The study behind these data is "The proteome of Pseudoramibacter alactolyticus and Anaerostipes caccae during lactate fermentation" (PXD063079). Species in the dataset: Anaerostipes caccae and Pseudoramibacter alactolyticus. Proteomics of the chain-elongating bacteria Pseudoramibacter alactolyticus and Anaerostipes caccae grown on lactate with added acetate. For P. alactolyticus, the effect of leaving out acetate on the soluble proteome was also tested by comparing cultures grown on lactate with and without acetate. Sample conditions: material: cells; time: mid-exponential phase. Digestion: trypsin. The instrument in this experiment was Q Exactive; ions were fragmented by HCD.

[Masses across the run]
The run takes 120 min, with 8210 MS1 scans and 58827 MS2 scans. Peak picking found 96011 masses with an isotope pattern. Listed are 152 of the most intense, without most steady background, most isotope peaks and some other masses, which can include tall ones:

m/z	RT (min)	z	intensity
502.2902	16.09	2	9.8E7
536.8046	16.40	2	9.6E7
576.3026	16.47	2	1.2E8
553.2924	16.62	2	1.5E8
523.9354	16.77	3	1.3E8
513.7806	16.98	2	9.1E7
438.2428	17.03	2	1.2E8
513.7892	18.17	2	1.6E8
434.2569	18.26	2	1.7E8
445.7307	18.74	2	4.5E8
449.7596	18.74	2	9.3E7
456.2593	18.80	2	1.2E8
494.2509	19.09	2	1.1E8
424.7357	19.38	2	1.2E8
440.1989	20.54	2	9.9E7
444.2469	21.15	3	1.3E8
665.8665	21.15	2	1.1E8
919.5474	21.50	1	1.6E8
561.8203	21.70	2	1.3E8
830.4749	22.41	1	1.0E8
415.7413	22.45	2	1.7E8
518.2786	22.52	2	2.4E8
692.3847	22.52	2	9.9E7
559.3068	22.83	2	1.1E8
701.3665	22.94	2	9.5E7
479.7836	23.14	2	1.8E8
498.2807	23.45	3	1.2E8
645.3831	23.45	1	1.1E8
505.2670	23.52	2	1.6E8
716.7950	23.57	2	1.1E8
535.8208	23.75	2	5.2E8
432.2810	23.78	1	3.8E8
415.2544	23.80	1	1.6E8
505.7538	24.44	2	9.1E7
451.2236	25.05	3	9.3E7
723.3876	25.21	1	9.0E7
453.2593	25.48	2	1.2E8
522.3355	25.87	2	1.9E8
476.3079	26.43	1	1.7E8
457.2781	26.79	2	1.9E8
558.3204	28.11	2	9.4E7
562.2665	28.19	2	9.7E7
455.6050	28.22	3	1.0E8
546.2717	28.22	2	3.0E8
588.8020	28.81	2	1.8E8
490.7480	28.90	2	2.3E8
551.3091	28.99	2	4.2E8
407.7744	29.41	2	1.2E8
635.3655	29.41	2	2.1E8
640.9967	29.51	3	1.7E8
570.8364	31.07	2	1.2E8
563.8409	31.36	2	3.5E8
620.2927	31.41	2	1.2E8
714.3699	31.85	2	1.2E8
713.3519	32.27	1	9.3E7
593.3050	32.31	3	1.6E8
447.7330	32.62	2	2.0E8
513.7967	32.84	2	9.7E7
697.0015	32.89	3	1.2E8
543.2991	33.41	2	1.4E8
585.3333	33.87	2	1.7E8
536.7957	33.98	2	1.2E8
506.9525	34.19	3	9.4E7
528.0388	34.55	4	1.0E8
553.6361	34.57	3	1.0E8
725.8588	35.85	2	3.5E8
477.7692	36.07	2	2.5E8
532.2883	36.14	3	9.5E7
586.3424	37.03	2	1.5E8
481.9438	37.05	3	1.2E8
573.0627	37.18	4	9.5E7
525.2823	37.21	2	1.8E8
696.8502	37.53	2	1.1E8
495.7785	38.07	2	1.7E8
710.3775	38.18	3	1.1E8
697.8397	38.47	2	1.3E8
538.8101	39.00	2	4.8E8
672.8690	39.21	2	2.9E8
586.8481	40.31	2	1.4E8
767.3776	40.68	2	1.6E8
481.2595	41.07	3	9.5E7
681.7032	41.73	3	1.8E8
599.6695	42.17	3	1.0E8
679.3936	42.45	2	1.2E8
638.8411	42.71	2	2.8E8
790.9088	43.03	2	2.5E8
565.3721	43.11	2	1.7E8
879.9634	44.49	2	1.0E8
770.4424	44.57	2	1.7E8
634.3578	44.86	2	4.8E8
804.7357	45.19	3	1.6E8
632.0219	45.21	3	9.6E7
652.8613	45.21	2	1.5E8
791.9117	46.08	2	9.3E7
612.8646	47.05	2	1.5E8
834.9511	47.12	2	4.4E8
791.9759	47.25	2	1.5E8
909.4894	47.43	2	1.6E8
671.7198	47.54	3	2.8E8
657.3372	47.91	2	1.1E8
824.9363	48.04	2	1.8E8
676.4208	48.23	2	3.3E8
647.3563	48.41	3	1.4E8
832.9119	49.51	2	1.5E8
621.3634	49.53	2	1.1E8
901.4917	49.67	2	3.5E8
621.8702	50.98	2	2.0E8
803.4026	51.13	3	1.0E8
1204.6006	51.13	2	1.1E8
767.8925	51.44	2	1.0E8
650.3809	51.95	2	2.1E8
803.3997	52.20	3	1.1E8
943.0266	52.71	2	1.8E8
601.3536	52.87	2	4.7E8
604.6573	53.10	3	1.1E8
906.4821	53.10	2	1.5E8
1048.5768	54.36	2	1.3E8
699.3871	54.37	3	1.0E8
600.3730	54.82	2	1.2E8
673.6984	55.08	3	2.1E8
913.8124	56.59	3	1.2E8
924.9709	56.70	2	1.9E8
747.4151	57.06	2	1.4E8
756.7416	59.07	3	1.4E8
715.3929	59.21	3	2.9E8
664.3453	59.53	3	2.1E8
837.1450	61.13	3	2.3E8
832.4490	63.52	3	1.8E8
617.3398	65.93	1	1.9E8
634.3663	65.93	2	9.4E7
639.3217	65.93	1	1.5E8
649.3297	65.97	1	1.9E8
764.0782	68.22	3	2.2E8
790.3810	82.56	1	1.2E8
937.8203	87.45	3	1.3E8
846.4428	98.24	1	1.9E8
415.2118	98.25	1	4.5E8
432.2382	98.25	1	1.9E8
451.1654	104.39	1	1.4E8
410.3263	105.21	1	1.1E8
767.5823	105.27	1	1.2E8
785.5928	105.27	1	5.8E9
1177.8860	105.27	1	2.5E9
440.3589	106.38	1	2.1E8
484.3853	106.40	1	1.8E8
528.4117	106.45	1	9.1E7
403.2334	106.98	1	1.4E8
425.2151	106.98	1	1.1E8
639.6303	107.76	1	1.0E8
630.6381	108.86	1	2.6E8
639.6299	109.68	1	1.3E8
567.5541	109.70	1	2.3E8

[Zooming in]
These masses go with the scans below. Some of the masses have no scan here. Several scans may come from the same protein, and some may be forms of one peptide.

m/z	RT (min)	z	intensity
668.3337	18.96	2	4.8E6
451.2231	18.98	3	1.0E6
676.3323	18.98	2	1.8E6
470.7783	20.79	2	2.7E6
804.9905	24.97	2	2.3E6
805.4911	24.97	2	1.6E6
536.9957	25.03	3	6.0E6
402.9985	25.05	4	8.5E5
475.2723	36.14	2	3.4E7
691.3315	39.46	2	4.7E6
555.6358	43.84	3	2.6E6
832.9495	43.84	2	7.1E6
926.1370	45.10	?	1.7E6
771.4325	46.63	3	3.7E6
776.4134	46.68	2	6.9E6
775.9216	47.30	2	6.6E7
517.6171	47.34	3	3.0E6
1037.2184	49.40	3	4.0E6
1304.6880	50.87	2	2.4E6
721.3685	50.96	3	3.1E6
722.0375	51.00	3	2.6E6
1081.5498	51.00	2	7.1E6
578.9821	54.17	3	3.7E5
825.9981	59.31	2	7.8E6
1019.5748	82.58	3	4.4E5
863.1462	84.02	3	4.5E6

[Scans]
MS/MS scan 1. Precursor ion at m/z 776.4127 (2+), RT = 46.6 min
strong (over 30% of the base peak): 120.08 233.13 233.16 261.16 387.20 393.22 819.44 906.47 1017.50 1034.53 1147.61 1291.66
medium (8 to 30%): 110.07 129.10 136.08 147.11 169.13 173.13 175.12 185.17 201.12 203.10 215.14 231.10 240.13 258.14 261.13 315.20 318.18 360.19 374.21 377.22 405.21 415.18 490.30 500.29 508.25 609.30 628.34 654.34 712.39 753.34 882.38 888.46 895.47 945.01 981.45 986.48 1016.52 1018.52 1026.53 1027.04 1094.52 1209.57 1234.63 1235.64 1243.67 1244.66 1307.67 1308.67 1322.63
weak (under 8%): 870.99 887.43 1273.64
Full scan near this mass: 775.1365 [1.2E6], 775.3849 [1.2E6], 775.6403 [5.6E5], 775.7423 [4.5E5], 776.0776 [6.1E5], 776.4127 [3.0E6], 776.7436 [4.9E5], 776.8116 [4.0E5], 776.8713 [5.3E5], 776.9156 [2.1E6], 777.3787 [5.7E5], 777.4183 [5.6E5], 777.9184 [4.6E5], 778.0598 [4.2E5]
Peaks accounted for:
175.12  y1 +R
393.22  y3 +FA
508.25  y4 +N[+0.9840]
609.30  y5 +T
819.44  y7 +PI
906.47  y8 +S
1034.53  y9 +Q
1147.61  y10 +I
1234.63  y11 +S
1291.66  y12 +G
261.16  b2 +FL
318.18  b3 +G
405.21  b4 +S
888.46  y8-H2O
1016.52  y9-H2O
1017.50  y9-NH3
1273.64  y12-H2O
387.20  b4-H2O
500.29  b5-H2O
628.34  b6-H2O
233.16  a2
377.22  a4
173.13  internal SI-CO
201.12  internal SI
215.14  internal IT
240.13  internal LGS-H2O
258.14  internal LGS
120.08  F immonium
1235.64  y11+i
Shortlist:
* FLGSIQSPITN[+0.9840]FAR (almost certain, 99%)

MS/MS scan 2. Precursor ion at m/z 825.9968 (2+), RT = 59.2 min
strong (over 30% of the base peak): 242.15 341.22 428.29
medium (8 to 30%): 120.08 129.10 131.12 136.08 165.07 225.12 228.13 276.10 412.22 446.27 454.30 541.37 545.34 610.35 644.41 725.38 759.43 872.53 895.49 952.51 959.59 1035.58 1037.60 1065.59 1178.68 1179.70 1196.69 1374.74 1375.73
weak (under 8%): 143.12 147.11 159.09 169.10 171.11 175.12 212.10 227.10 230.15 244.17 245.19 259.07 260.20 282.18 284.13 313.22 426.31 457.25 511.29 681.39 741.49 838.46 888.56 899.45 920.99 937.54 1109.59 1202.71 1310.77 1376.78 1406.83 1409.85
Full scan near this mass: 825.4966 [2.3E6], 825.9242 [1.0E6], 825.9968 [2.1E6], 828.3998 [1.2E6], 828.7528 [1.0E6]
Peaks accounted for:
147.11  y1 +K
260.20  y2 +I
1310.77  y11
1409.85  y12 +V
242.15  b2 +AK[+42.0106]
341.22  b3 +V
129.10  y1-H2O
225.12  b2-NH3
313.22  a3
143.12  K(ac) immonium
Shortlist:
* AK[+42.0106]VELKQPIVNEIK (about even, 40%)
* IQVIPADKVVDVAGLL picked at isotope +1 (less likely, 20%)

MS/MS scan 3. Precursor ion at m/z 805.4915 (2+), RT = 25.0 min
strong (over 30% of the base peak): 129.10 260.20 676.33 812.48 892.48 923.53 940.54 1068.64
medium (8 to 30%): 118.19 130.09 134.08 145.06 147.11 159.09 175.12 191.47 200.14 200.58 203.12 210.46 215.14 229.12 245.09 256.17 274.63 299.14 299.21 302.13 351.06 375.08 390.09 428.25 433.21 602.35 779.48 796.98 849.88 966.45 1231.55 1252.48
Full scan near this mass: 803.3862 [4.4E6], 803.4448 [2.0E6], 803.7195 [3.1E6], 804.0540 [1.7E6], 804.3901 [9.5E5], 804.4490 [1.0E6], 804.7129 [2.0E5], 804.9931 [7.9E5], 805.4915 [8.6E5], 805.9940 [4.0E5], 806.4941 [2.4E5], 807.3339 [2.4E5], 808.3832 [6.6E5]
Peaks accounted for:
147.11  y1 +K
260.20  y2 +I
602.35  y5 +VNE
812.48  y7 +PI
940.54  y8 +Q
1068.64  y9 +K
200.14  b2 +AK
299.21  b3 +V
428.25  b4 +E
129.10  y1-H2O
130.09  y1-NH3
923.53  y8-NH3
779.48  b7-H2O
Shortlist:
* AKVELKQPIVNEIK picked at isotope +1 (almost certain, 99%)

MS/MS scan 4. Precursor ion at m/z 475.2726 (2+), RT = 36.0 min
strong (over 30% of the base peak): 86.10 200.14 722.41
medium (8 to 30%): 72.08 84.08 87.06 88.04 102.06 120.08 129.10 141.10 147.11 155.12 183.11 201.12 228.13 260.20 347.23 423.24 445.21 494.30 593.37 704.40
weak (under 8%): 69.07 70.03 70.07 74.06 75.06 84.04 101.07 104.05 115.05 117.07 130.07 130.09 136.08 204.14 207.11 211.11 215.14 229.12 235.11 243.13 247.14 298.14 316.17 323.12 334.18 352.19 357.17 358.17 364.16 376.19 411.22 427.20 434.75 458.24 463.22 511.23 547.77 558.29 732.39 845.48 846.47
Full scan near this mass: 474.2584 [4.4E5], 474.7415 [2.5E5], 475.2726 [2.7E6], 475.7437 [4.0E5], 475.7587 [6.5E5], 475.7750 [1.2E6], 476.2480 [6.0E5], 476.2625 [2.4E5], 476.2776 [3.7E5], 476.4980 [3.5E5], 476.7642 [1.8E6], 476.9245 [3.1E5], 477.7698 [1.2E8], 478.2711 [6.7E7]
Peaks accounted for:
147.11  y1 +K
260.20  y2 +L
347.23  y3 +S
494.30  y4 +F
593.37  y5 +V
722.41  y6 +E
228.13  b2 +NI
357.17  b3 +E
129.10  y1-H2O
130.09  y1-NH3
704.40  y6-H2O
211.11  b2-NH3
87.06  a1
200.14  a2
183.11  internal SL-H2O
201.12  internal SL
207.11  internal FS-CO
215.14  internal IE-CO
229.12  internal EV
235.11  internal FS
243.13  internal IE
247.14  internal VF
316.17  internal VFS-H2O
334.18  internal VFS
376.19  internal EVF
463.22  internal EVFS
72.08  V immonium
84.04  E-H2O immonium
84.08  K-NH3 immonium
86.10  L/I immonium
102.06  E immonium
120.08  F immonium
Shortlist:
* NIEVFSLK (almost certain, 99%)

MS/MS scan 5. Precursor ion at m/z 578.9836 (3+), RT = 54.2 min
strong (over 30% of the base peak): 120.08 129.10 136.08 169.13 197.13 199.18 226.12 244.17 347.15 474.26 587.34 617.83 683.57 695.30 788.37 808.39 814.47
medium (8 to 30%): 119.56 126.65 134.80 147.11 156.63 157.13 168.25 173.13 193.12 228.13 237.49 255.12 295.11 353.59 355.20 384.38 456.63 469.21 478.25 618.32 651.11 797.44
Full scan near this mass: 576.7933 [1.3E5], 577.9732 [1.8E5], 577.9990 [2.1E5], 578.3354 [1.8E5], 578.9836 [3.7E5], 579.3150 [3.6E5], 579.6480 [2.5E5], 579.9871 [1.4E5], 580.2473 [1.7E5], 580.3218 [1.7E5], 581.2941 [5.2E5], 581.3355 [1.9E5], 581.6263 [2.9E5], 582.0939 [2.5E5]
Peaks accounted for:
147.11  y1 +K
244.17  y2 +P
474.26  y4 +TE
587.34  y5 +L
814.47  y7 +NI
695.30  b6
808.39  b7 +L
129.10  y1-H2O
355.20  y3-H2O
797.44  y7-NH3
Shortlist:
* HLDEEALINILTEPK (almost certain, 99%)

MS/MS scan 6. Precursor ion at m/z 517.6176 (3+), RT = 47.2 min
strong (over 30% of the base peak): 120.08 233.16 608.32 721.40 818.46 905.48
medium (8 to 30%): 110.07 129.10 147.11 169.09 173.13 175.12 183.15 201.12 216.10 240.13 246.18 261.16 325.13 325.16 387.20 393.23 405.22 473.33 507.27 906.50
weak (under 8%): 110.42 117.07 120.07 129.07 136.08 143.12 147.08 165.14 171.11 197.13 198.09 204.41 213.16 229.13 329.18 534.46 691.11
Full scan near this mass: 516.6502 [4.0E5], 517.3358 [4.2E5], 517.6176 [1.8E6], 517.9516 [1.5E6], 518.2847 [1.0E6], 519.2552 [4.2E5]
Against scan 1, the neutral mass is about 0.98 Da lighter. The peaks in common include that scan's b2, b4, y1 and y3. Shifted by that mass: scan 1's y4 to 507.27, y5 to 608.32, y7 to 818.46, y8 to 905.48.
Peaks accounted for:
175.12  y1 +R
393.23  y3 +FA
507.27  y4 +N
608.32  y5 +T
721.40  y6 +I
818.46  y7 +P
905.48  y8 +S
261.16  b2 +FL
405.22  b4 +GS
229.13  y2-NH3
387.20  b4-H2O
233.16  a2
143.12  internal LG-CO
171.11  internal LG
173.13  internal SI-CO
198.09  internal QS-H2O
201.12  internal SI
216.10  internal QS
329.18  internal SIQ
120.08  F immonium
Shortlist:
* FLGSIQSPITNFAR (almost certain, 99%)

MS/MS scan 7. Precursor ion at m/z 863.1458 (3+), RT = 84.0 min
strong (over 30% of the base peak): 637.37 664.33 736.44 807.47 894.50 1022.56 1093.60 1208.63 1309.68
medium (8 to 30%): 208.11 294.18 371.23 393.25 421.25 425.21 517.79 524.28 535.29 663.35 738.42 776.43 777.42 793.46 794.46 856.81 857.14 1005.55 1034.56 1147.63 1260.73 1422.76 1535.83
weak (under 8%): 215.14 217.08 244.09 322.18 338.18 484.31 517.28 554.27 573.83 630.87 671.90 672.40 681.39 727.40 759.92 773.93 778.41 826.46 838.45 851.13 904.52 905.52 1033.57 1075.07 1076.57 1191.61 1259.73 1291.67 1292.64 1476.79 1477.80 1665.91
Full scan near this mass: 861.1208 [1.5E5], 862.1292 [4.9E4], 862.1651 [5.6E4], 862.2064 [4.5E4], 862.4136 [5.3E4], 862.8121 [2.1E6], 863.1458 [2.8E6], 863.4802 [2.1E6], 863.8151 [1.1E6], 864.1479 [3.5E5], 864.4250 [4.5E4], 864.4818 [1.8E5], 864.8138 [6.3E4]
Peaks accounted for:
338.18  y2 +YR
425.21  y3 +S
524.28  y4 +V
637.37  y5 +L
736.44  y6 +V
807.47  y7 +A
894.50  y8 +S
1022.56  y9 +Q
1093.60  y10 +A
1208.63  y11 +D
1309.68  y12 +T
1422.76  y13 +L
1535.83  y14 +L
1075.07  y19(2+)
1005.55  y9-NH3
1076.57  y10-NH3
1191.61  y11-NH3
1291.67  y12-H2O
1292.64  y12-NH3
208.11  b2-H2O
322.18  b3-NH3
421.25  b4-NH3
535.29  b5-NH3
663.35  b6-H2O
664.33  b6-NH3
776.43  b7-H2O
777.42  b7-NH3
904.52  b8-H2O
1033.57  b9-H2O
1034.56  b9-NH3
517.28  b9-H2O(2+)
1147.63  b10-NH3
573.83  b10-H2O(2+)
1259.73  b11-H2O
1260.73  b11-NH3
630.87  b11-NH3(2+)
681.39  b12-NH3(2+)
1476.79  b13-NH3
773.93  b14-H2O(2+)
838.45  b15-NH3(2+)
856.81  precursor-H2O(3+)
857.14  precursor-NH3(3+)
215.14  internal LT
217.08  internal TD
244.09  internal NE
371.23  internal EIK
484.31  internal IKEL
517.79  b9-H2O(2+)+i
905.52  b8-H2O+i
1477.80  b13-NH3+i
Shortlist:
* QPIVNEIKELLTDAQSAVLVSYR picked at isotope +1 (almost certain, 99%)

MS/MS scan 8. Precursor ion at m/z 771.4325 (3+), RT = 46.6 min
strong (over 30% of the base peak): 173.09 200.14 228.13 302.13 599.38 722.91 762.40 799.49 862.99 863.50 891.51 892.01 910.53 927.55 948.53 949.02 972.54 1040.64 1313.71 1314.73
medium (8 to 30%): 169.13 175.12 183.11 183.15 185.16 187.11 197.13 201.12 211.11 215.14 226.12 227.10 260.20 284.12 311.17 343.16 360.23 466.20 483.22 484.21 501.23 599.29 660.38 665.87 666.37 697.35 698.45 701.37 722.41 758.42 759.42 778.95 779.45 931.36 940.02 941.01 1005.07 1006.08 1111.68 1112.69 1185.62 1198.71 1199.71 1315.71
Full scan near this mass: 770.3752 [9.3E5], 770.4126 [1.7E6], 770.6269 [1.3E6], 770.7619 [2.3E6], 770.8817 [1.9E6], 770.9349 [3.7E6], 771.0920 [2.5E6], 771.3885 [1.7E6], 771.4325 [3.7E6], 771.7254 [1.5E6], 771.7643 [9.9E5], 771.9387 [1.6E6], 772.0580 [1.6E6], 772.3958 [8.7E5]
Peaks accounted for:
175.12  y1 +R
660.38  y6
665.87  y13(2+)
722.41  y14(2+) +I
778.95  y15(2+) +I
862.99  y17(2+) +PA
891.51  y18(2+) +G
948.53  y19(2+) +N
1005.07  y20(2+) +I
173.09  b2 +TA
302.13  b3 +E
1313.71  y13-NH3
940.02  y19-NH3(2+)
284.12  b3-H2O
226.12  internal GPA
666.37  y13(2+)+i
722.91  y14(2+)+i
779.45  y15(2+)+i
863.50  y17(2+)+i
892.01  y18(2+)+i
949.02  y19(2+)+i
Shortlist:
* TAEINGPAIIGAGTEVRPGAFIR picked at isotope +2 (highly likely, 90%)

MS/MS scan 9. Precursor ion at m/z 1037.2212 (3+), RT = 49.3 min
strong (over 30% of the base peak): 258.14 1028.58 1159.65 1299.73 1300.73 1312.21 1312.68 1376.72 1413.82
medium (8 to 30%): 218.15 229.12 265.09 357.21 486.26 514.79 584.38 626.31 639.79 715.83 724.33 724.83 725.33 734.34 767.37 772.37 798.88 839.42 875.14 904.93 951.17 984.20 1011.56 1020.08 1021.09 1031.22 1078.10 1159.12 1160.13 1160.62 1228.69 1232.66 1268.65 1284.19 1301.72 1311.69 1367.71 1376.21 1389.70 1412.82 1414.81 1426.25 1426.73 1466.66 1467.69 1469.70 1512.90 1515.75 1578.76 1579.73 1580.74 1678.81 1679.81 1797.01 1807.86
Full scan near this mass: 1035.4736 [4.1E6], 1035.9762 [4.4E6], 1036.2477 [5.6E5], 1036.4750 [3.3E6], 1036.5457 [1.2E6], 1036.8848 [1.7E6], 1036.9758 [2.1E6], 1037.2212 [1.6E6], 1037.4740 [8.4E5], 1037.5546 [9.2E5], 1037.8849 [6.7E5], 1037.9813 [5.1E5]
Peaks accounted for:
218.15  y2 +AK
1028.58  y9
514.79  y9(2+)
1228.69  y11 +SI
1299.73  y12 +A
1412.82  y13 +I
1020.08  y19(2+)
1159.12  y21(2+) +YD
1232.66  y22(2+) +F
1311.69  y24(2+) +GT
1376.21  y25(2+) +E
258.14  b3 +SAV
357.21  b4 +V
486.26  b5 +E
798.88  b15(2+)
1011.56  y9-NH3
1367.71  y25-NH3(2+)
626.31  b7-H2O
1578.76  b15-H2O
1579.73  b15-NH3
1678.81  b16-NH3
839.42  b16-H2O(2+)
1300.73  y12+i
1413.82  y13+i
1580.74  b15-NH3+i
1679.81  b16-NH3+i
Shortlist:
* SAVVEGTFYDKDGVQVIASIPSRDELLAK picked at isotope +2 (highly likely, 90%)

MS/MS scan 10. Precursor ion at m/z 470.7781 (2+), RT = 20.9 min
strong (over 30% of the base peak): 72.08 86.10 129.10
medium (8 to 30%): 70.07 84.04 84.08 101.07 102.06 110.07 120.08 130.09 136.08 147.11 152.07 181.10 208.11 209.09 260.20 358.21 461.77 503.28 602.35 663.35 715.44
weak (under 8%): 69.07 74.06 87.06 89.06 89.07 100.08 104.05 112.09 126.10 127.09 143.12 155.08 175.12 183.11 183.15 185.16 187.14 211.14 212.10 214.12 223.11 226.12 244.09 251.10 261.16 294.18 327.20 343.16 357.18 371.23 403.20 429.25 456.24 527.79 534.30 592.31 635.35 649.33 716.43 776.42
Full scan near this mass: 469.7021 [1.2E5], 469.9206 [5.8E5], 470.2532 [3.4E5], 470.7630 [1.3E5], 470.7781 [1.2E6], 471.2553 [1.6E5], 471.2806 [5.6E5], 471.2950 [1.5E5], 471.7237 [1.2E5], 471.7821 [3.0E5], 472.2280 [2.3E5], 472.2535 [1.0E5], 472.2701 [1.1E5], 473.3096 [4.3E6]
Peaks accounted for:
147.11  y1 +K
260.20  y2 +I
503.28  y4 +NE
602.35  y5 +V
715.44  y6 +I
226.12  b2 +QP
129.10  y1-H2O
130.09  y1-NH3
371.23  y3-H2O
208.11  b2-H2O
209.09  b2-NH3
534.30  b5-H2O
663.35  b6-H2O
776.42  b7-H2O
101.07  a1
461.77  precursor-H2O(2+)
183.15  internal PI-CO
211.14  internal PI
214.12  internal VN
244.09  internal NE
327.20  internal IVN
343.16  internal VNE
357.18  internal NEI
456.24  internal IVNE
70.07  P immonium
72.08  V immonium
84.04  E-H2O immonium
84.08  K-NH3 immonium
86.10  L/I immonium
87.06  N immonium
102.06  E immonium
Shortlist:
* QPIVNEIK (highly likely, 85%)

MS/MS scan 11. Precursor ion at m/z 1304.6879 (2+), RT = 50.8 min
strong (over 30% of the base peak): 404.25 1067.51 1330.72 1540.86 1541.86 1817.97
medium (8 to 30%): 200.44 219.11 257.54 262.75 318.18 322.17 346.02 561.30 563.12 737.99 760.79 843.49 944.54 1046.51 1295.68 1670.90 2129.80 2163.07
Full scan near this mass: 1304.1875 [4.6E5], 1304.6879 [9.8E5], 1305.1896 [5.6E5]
Peaks accounted for:
404.25  y4
843.49  y9
944.54  y10 +T
1330.72  y14
1540.86  y16 +PL
219.11  b2 +FA
318.18  b3 +V
561.30  b5 +KD
1067.51  b9
1295.68  precursor-NH3(2+)
1541.86  y16+i
Shortlist:
* FAVKDTEFEPLSADLTGPTAIAVSK picked at isotope +1 (highly likely, 90%)

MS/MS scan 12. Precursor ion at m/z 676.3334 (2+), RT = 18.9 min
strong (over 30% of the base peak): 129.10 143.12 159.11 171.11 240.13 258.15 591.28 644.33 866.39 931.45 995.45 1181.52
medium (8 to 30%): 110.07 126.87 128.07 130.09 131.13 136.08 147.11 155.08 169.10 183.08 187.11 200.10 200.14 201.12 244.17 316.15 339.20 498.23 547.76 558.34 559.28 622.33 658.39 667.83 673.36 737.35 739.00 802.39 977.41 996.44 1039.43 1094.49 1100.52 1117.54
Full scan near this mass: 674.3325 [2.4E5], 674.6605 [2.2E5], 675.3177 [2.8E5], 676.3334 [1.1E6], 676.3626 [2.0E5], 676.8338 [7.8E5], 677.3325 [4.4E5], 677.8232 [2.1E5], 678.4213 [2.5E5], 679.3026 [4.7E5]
Peaks accounted for:
147.11  y1 +K
622.33  y5
737.35  y6 +D
866.39  y7 +E
995.45  y8 +E
498.23  y8(2+)
547.76  y9(2+) +V
1181.52  y10 +S
591.28  y10(2+)
171.11  b2 +GI
258.15  b3 +S
129.10  y1-H2O
130.09  y1-NH3
558.34  y5-CH4SO
931.45  y8-CH4SO
559.28  y10-CH4SO(2+)
240.13  b3-H2O
339.20  b4-H2O
143.12  a2
644.33  precursor-CH4SO(2+)
159.11  internal SV-CO
169.10  internal SV-H2O
187.11  internal SV
201.12  internal IS
316.15  internal SVE
Shortlist:
* GISVEEDTAM[+15.9949]RK (almost certain, 99%)

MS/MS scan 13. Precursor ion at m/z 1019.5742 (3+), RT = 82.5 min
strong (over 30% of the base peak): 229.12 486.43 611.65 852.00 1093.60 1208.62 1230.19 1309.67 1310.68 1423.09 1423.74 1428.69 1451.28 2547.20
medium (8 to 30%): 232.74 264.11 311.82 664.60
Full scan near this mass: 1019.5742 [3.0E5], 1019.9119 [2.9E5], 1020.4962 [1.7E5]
Peaks accounted for:
1093.60  y10
1208.62  y11 +D
1309.67  y12 +T
1230.19  y22(2+)
229.12  b2 +VE
1310.68  y12+i
Shortlist:
* VELKQPIVN[+0.9840]EIKELLTDAQSAVLVSYR (about even, 40%)
* VELKQPIVNEIKELLTDAQSAVLVSYR picked at isotope +1 (less likely, 20%)

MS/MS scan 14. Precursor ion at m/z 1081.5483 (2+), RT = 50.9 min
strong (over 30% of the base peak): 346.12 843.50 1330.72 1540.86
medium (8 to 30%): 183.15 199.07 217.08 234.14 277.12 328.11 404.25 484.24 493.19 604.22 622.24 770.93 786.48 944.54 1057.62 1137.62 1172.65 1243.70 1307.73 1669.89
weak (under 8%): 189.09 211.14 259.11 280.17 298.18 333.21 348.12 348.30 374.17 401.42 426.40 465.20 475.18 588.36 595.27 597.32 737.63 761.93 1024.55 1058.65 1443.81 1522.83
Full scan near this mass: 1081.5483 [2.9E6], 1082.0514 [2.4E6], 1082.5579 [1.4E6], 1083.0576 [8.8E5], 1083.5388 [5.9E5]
Peaks accounted for:
234.14  y2 +SK
333.21  y3 +V
404.25  y4 +A
588.36  y6 +AI
786.48  y8 +PT
843.50  y9 +G
944.54  y10 +T
1057.62  y11 +L
1172.65  y12 +D
1243.70  y13 +A
1330.72  y14 +S
1443.81  y15 +L
1540.86  y16 +P
770.93  y16(2+)
1669.89  y17 +E
217.08  b2 +DT
346.12  b3 +E
493.19  b4 +F
622.24  b5 +E
1522.83  y16-H2O
761.93  y16-H2O(2+)
199.07  b2-H2O
328.11  b3-H2O
475.18  b4-H2O
604.22  b5-H2O
189.09  a2
465.20  a4
183.15  internal PL-CO
211.14  internal PL
259.11  internal EF-H2O
277.12  internal EF
298.18  internal PLS
374.17  internal FEP
484.24  internal PLSAD
597.32  internal PLSADL
Shortlist:
* DTEFEPLSADLTGPTAIAVSK (almost certain, 99%)

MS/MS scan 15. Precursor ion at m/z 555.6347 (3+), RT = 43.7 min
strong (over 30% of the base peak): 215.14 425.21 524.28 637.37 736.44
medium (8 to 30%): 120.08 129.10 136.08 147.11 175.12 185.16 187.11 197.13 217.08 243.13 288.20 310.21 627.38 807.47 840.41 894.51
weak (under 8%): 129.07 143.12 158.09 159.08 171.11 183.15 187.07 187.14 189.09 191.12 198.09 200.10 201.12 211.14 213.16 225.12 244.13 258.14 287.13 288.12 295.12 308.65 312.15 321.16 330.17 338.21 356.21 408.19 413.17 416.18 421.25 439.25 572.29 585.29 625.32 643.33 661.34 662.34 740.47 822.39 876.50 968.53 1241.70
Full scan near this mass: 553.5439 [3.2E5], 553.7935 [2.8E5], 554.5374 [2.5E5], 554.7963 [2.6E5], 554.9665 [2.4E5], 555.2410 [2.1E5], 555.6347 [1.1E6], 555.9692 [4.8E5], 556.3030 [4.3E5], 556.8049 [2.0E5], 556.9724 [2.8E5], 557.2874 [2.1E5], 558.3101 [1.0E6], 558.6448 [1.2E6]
Peaks accounted for:
175.12  y1 +R
425.21  y3 +SY
524.28  y4 +V
637.37  y5 +L
736.44  y6 +V
807.47  y7 +A
894.51  y8 +S
243.13  b2 +EL
356.21  b3 +L
572.29  b5 +TD
643.33  b6 +A
158.09  y1-NH3
321.16  y2-NH3
408.19  y3-NH3
876.50  y8-H2O
225.12  b2-H2O
439.25  b4-H2O
625.32  b6-H2O
840.41  b8-H2O
215.14  a2
143.12  internal AV-CO
159.08  internal SA
171.11  internal AV
185.16  internal VL-CO
187.07  internal DA
187.11  internal VS
189.09  internal TD-CO
200.10  internal AQ
213.16  internal VL
217.08  internal TD
258.14  internal SAV
287.13  internal AQS
288.12  internal TDA
312.15  internal LTD-H2O
330.17  internal LTD
416.18  internal TDAQ
136.08  Y immonium
Shortlist:
* ELLTDAQSAVLVSYR (almost certain, 99%)

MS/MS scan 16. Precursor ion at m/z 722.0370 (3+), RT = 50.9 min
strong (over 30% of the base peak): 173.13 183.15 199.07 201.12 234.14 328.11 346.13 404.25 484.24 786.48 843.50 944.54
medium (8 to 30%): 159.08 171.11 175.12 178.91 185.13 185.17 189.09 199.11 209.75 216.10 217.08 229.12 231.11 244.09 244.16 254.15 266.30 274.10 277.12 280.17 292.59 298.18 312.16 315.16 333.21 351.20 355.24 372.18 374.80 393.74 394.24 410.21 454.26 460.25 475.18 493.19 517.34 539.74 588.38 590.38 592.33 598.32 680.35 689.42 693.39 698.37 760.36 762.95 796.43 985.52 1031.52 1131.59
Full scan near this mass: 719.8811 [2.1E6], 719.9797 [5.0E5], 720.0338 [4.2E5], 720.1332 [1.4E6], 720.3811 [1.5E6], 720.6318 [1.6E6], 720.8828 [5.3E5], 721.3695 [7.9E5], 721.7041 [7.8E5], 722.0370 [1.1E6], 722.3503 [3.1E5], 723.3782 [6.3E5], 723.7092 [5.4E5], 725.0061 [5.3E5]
Peaks accounted for:
234.14  y2 +SK
333.21  y3 +V
404.25  y4 +A
517.34  y5 +I
588.38  y6 +A
689.42  y7 +T
786.48  y8 +P
393.74  y8(2+)
843.50  y9 +G
944.54  y10 +T
217.08  b2 +DT
346.13  b3 +E
493.19  b4 +F
199.07  b2-H2O
328.11  b3-H2O
475.18  b4-H2O
189.09  a2
159.08  internal SA
171.11  internal AV
173.13  internal LS-CO
185.13  internal AI
199.11  internal PT
201.12  internal LS
229.12  internal DL
274.10  internal SAD
277.12  internal EF
280.17  internal PLS-H2O
298.18  internal PLS
355.24  internal AIAV
454.26  internal PTAIA
484.24  internal PLSAD
394.24  y8(2+)+i
Shortlist:
* DTEFEPLSADLTGPTAIAVSK picked at isotope +2 (almost certain, 99%)

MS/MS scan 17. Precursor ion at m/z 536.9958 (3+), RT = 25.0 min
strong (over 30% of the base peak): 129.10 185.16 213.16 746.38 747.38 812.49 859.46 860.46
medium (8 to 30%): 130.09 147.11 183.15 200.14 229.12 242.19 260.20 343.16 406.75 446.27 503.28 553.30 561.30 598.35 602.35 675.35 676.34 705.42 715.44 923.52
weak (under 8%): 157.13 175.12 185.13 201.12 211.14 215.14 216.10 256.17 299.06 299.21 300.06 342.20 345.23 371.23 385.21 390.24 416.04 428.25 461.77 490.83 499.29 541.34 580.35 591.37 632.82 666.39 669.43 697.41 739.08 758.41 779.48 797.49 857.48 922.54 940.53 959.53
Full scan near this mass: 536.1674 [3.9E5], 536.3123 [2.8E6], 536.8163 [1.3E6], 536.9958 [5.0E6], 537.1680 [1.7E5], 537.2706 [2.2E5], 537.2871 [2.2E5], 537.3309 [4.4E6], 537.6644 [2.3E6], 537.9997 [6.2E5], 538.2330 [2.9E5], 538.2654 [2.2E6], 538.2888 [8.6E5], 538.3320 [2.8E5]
Relative to scan 10, the neutral mass is about 668.42 Da heavier. Recurring here: scan 10's y1, y2, y4, y5 and y6.
Peaks accounted for:
147.11  y1 +K
260.20  y2 +I
503.28  y4 +NE
602.35  y5 +V
715.44  y6 +I
812.49  y7 +P
406.75  y7(2+)
591.37  y10(2+) +LKQ
705.42  y12(2+) +VE
200.14  b2 +AK
299.21  b3 +V
428.25  b4 +E
541.34  b5 +L
669.43  b6 +K
797.49  b7 +Q
129.10  y1-H2O
130.09  y1-NH3
242.19  y2-H2O
371.23  y3-H2O
922.54  y8-H2O
923.52  y8-NH3
461.77  y8-H2O(2+)
779.48  b7-H2O
390.24  b7-H2O(2+)
666.39  b12-H2O(2+)
342.20  internal VEL
343.16  internal VNE
553.30  internal PIVNE
Shortlist:
* AKVELKQPIVNEIK (almost certain, 99%)

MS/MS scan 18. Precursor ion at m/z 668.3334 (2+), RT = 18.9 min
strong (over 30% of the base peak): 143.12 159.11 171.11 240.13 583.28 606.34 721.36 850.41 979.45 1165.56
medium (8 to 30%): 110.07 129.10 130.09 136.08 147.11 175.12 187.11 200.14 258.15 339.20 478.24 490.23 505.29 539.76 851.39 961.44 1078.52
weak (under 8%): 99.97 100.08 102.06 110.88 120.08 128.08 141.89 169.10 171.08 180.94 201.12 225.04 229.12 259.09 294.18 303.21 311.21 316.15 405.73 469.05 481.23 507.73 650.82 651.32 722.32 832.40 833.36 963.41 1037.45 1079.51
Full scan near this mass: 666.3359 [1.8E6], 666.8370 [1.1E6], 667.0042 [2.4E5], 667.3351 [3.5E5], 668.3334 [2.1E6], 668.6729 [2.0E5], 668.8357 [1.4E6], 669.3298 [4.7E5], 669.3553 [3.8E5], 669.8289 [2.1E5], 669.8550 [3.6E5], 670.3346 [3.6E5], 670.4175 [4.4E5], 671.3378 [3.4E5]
Compared with scan 12, the neutral mass is about 16.00 Da lighter. Shared peaks include scan 12's b2, b3 and y1. Shifted by that mass, divided by the ion's charge: scan 12's y5 to 606.34, y6 to 721.36, y7 to 850.41, y8 to 979.45, y8(2+) to 490.23.
Peaks accounted for:
147.11  y1 +K
303.21  y2 +R
505.29  y4 +AM
606.34  y5 +T
721.36  y6 +D
850.41  y7 +E
979.45  y8 +E
490.23  y8(2+)
1078.52  y9 +V
539.76  y9(2+)
1165.56  y10 +S
583.28  y10(2+)
171.11  b2 +GI
258.15  b3 +S
129.10  y1-H2O
130.09  y1-NH3
832.40  y7-H2O
961.44  y8-H2O
481.23  y8-H2O(2+)
240.13  b3-H2O
339.20  b4-H2O
143.12  a2
159.11  internal SV-CO
169.10  internal SV-H2O
187.11  internal SV
201.12  internal IS
229.12  internal VE
259.09  internal EE
316.15  internal SVE
102.06  E immonium
Shortlist:
* GISVEEDTAMRK (almost certain, 99%)

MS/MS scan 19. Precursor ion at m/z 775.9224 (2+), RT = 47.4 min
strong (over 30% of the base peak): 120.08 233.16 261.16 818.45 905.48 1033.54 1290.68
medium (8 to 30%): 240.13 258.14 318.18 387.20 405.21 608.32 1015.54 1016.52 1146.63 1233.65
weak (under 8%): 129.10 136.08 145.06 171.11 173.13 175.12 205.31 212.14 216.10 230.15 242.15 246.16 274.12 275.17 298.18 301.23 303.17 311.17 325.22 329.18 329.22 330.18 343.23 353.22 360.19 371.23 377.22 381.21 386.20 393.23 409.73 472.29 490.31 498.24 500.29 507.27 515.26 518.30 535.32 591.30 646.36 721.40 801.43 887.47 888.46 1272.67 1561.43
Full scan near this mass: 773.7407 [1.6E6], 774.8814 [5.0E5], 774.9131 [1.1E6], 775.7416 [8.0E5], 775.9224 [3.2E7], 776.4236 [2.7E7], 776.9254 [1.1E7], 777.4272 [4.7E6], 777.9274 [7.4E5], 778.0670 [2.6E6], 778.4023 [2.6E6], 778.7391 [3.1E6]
The same neutral mass as scan 6, in a different charge state and at about the same time. Shared peaks include that scan's b4, y1, y3, y4, y5, y6, y7 and y8.
Peaks accounted for:
175.12  y1 +R
246.16  y2 +A
393.23  y3 +F
507.27  y4 +N
608.32  y5 +T
721.40  y6 +I
818.45  y7 +P
409.73  y7(2+)
905.48  y8 +S
1033.54  y9 +Q
1146.63  y10 +I
1233.65  y11 +S
1290.68  y12 +G
261.16  b2 +FL
318.18  b3 +G
405.21  b4 +S
518.30  b5 +I
646.36  b6 +Q
591.30  y5-NH3
801.43  y7-NH3
887.47  y8-H2O
888.46  y8-NH3
1015.54  y9-H2O
1016.52  y9-NH3
1272.67  y12-H2O
387.20  b4-H2O
500.29  b5-H2O
233.16  a2
377.22  a4
490.31  a5
145.06  internal GS
171.11  internal LG
216.10  internal QS
240.13  internal LGS-H2O
242.15  internal IQ
258.14  internal LGS
298.18  internal SPI
311.17  internal SIQ-H2O
329.18  internal SIQ
371.23  internal LGSI
120.08  F immonium
Shortlist:
* FLGSIQSPITNFAR (almost certain, 99%)

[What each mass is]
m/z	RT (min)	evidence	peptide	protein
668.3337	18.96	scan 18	GISVEEDTAMRK	rplJ
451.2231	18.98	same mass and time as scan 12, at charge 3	GISVEEDTAM[+15.9949]RK	rplJ
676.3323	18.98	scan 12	GISVEEDTAM[+15.9949]RK	rplJ
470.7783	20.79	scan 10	QPIVNEIK	rplJ
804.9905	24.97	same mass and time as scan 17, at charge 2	AKVELKQPIVNEIK	rplJ
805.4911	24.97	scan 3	AKVELKQPIVNEIK picked at isotope +1	rplJ
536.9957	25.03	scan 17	AKVELKQPIVNEIK	rplJ
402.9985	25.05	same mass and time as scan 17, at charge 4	AKVELKQPIVNEIK	rplJ
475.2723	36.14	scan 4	NIEVFSLK	rplJ
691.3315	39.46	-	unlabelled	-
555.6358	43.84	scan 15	ELLTDAQSAVLVSYR	rplJ
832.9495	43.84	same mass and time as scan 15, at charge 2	ELLTDAQSAVLVSYR	rplJ
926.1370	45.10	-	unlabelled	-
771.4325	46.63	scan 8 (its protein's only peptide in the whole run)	TAEINGPAIIGAGTEVRPGAFIR picked at isotope +2	Bacterial transferase hexapeptide repeat protein (B0MCS1) (rests on one peptide)
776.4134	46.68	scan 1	FLGSIQSPITN[+0.9840]FAR	rplJ
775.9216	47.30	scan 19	FLGSIQSPITNFAR	rplJ
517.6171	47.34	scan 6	FLGSIQSPITNFAR	rplJ
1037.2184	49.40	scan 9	SAVVEGTFYDKDGVQVIASIPSRDELLAK picked at isotope +2	rplJ
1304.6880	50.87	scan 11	FAVKDTEFEPLSADLTGPTAIAVSK picked at isotope +1	rplJ
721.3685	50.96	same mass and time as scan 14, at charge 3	DTEFEPLSADLTGPTAIAVSK	rplJ
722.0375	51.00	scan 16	DTEFEPLSADLTGPTAIAVSK picked at isotope +2	rplJ
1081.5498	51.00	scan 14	DTEFEPLSADLTGPTAIAVSK	rplJ
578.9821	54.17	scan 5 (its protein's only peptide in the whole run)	HLDEEALINILTEPK	clpX (rests on one peptide)
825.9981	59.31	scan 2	AK[+42.0106]VELKQPIVNEIK (only a guess)	rplJ, if the peptide is right
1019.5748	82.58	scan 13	VELKQPIVN[+0.9840]EIKELLTDAQSAVLVSYR (only a guess)	rplJ, if the peptide is right
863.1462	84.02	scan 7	QPIVNEIKELLTDAQSAVLVSYR picked at isotope +1	rplJ

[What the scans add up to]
- Scans 1, 3, 4, 6, 7, 9, 10, 11, 12, 14, 15, 16, 17, 18 and 19: 10 peptides of Large ribosomal subunit protein uL10 (rplJ, B0MHE3, Anaerostipes caccae). These scans cover residues 2-42, 61-85 and 101-151 of its 173 residues. Scans 2 and 13 may belong here too.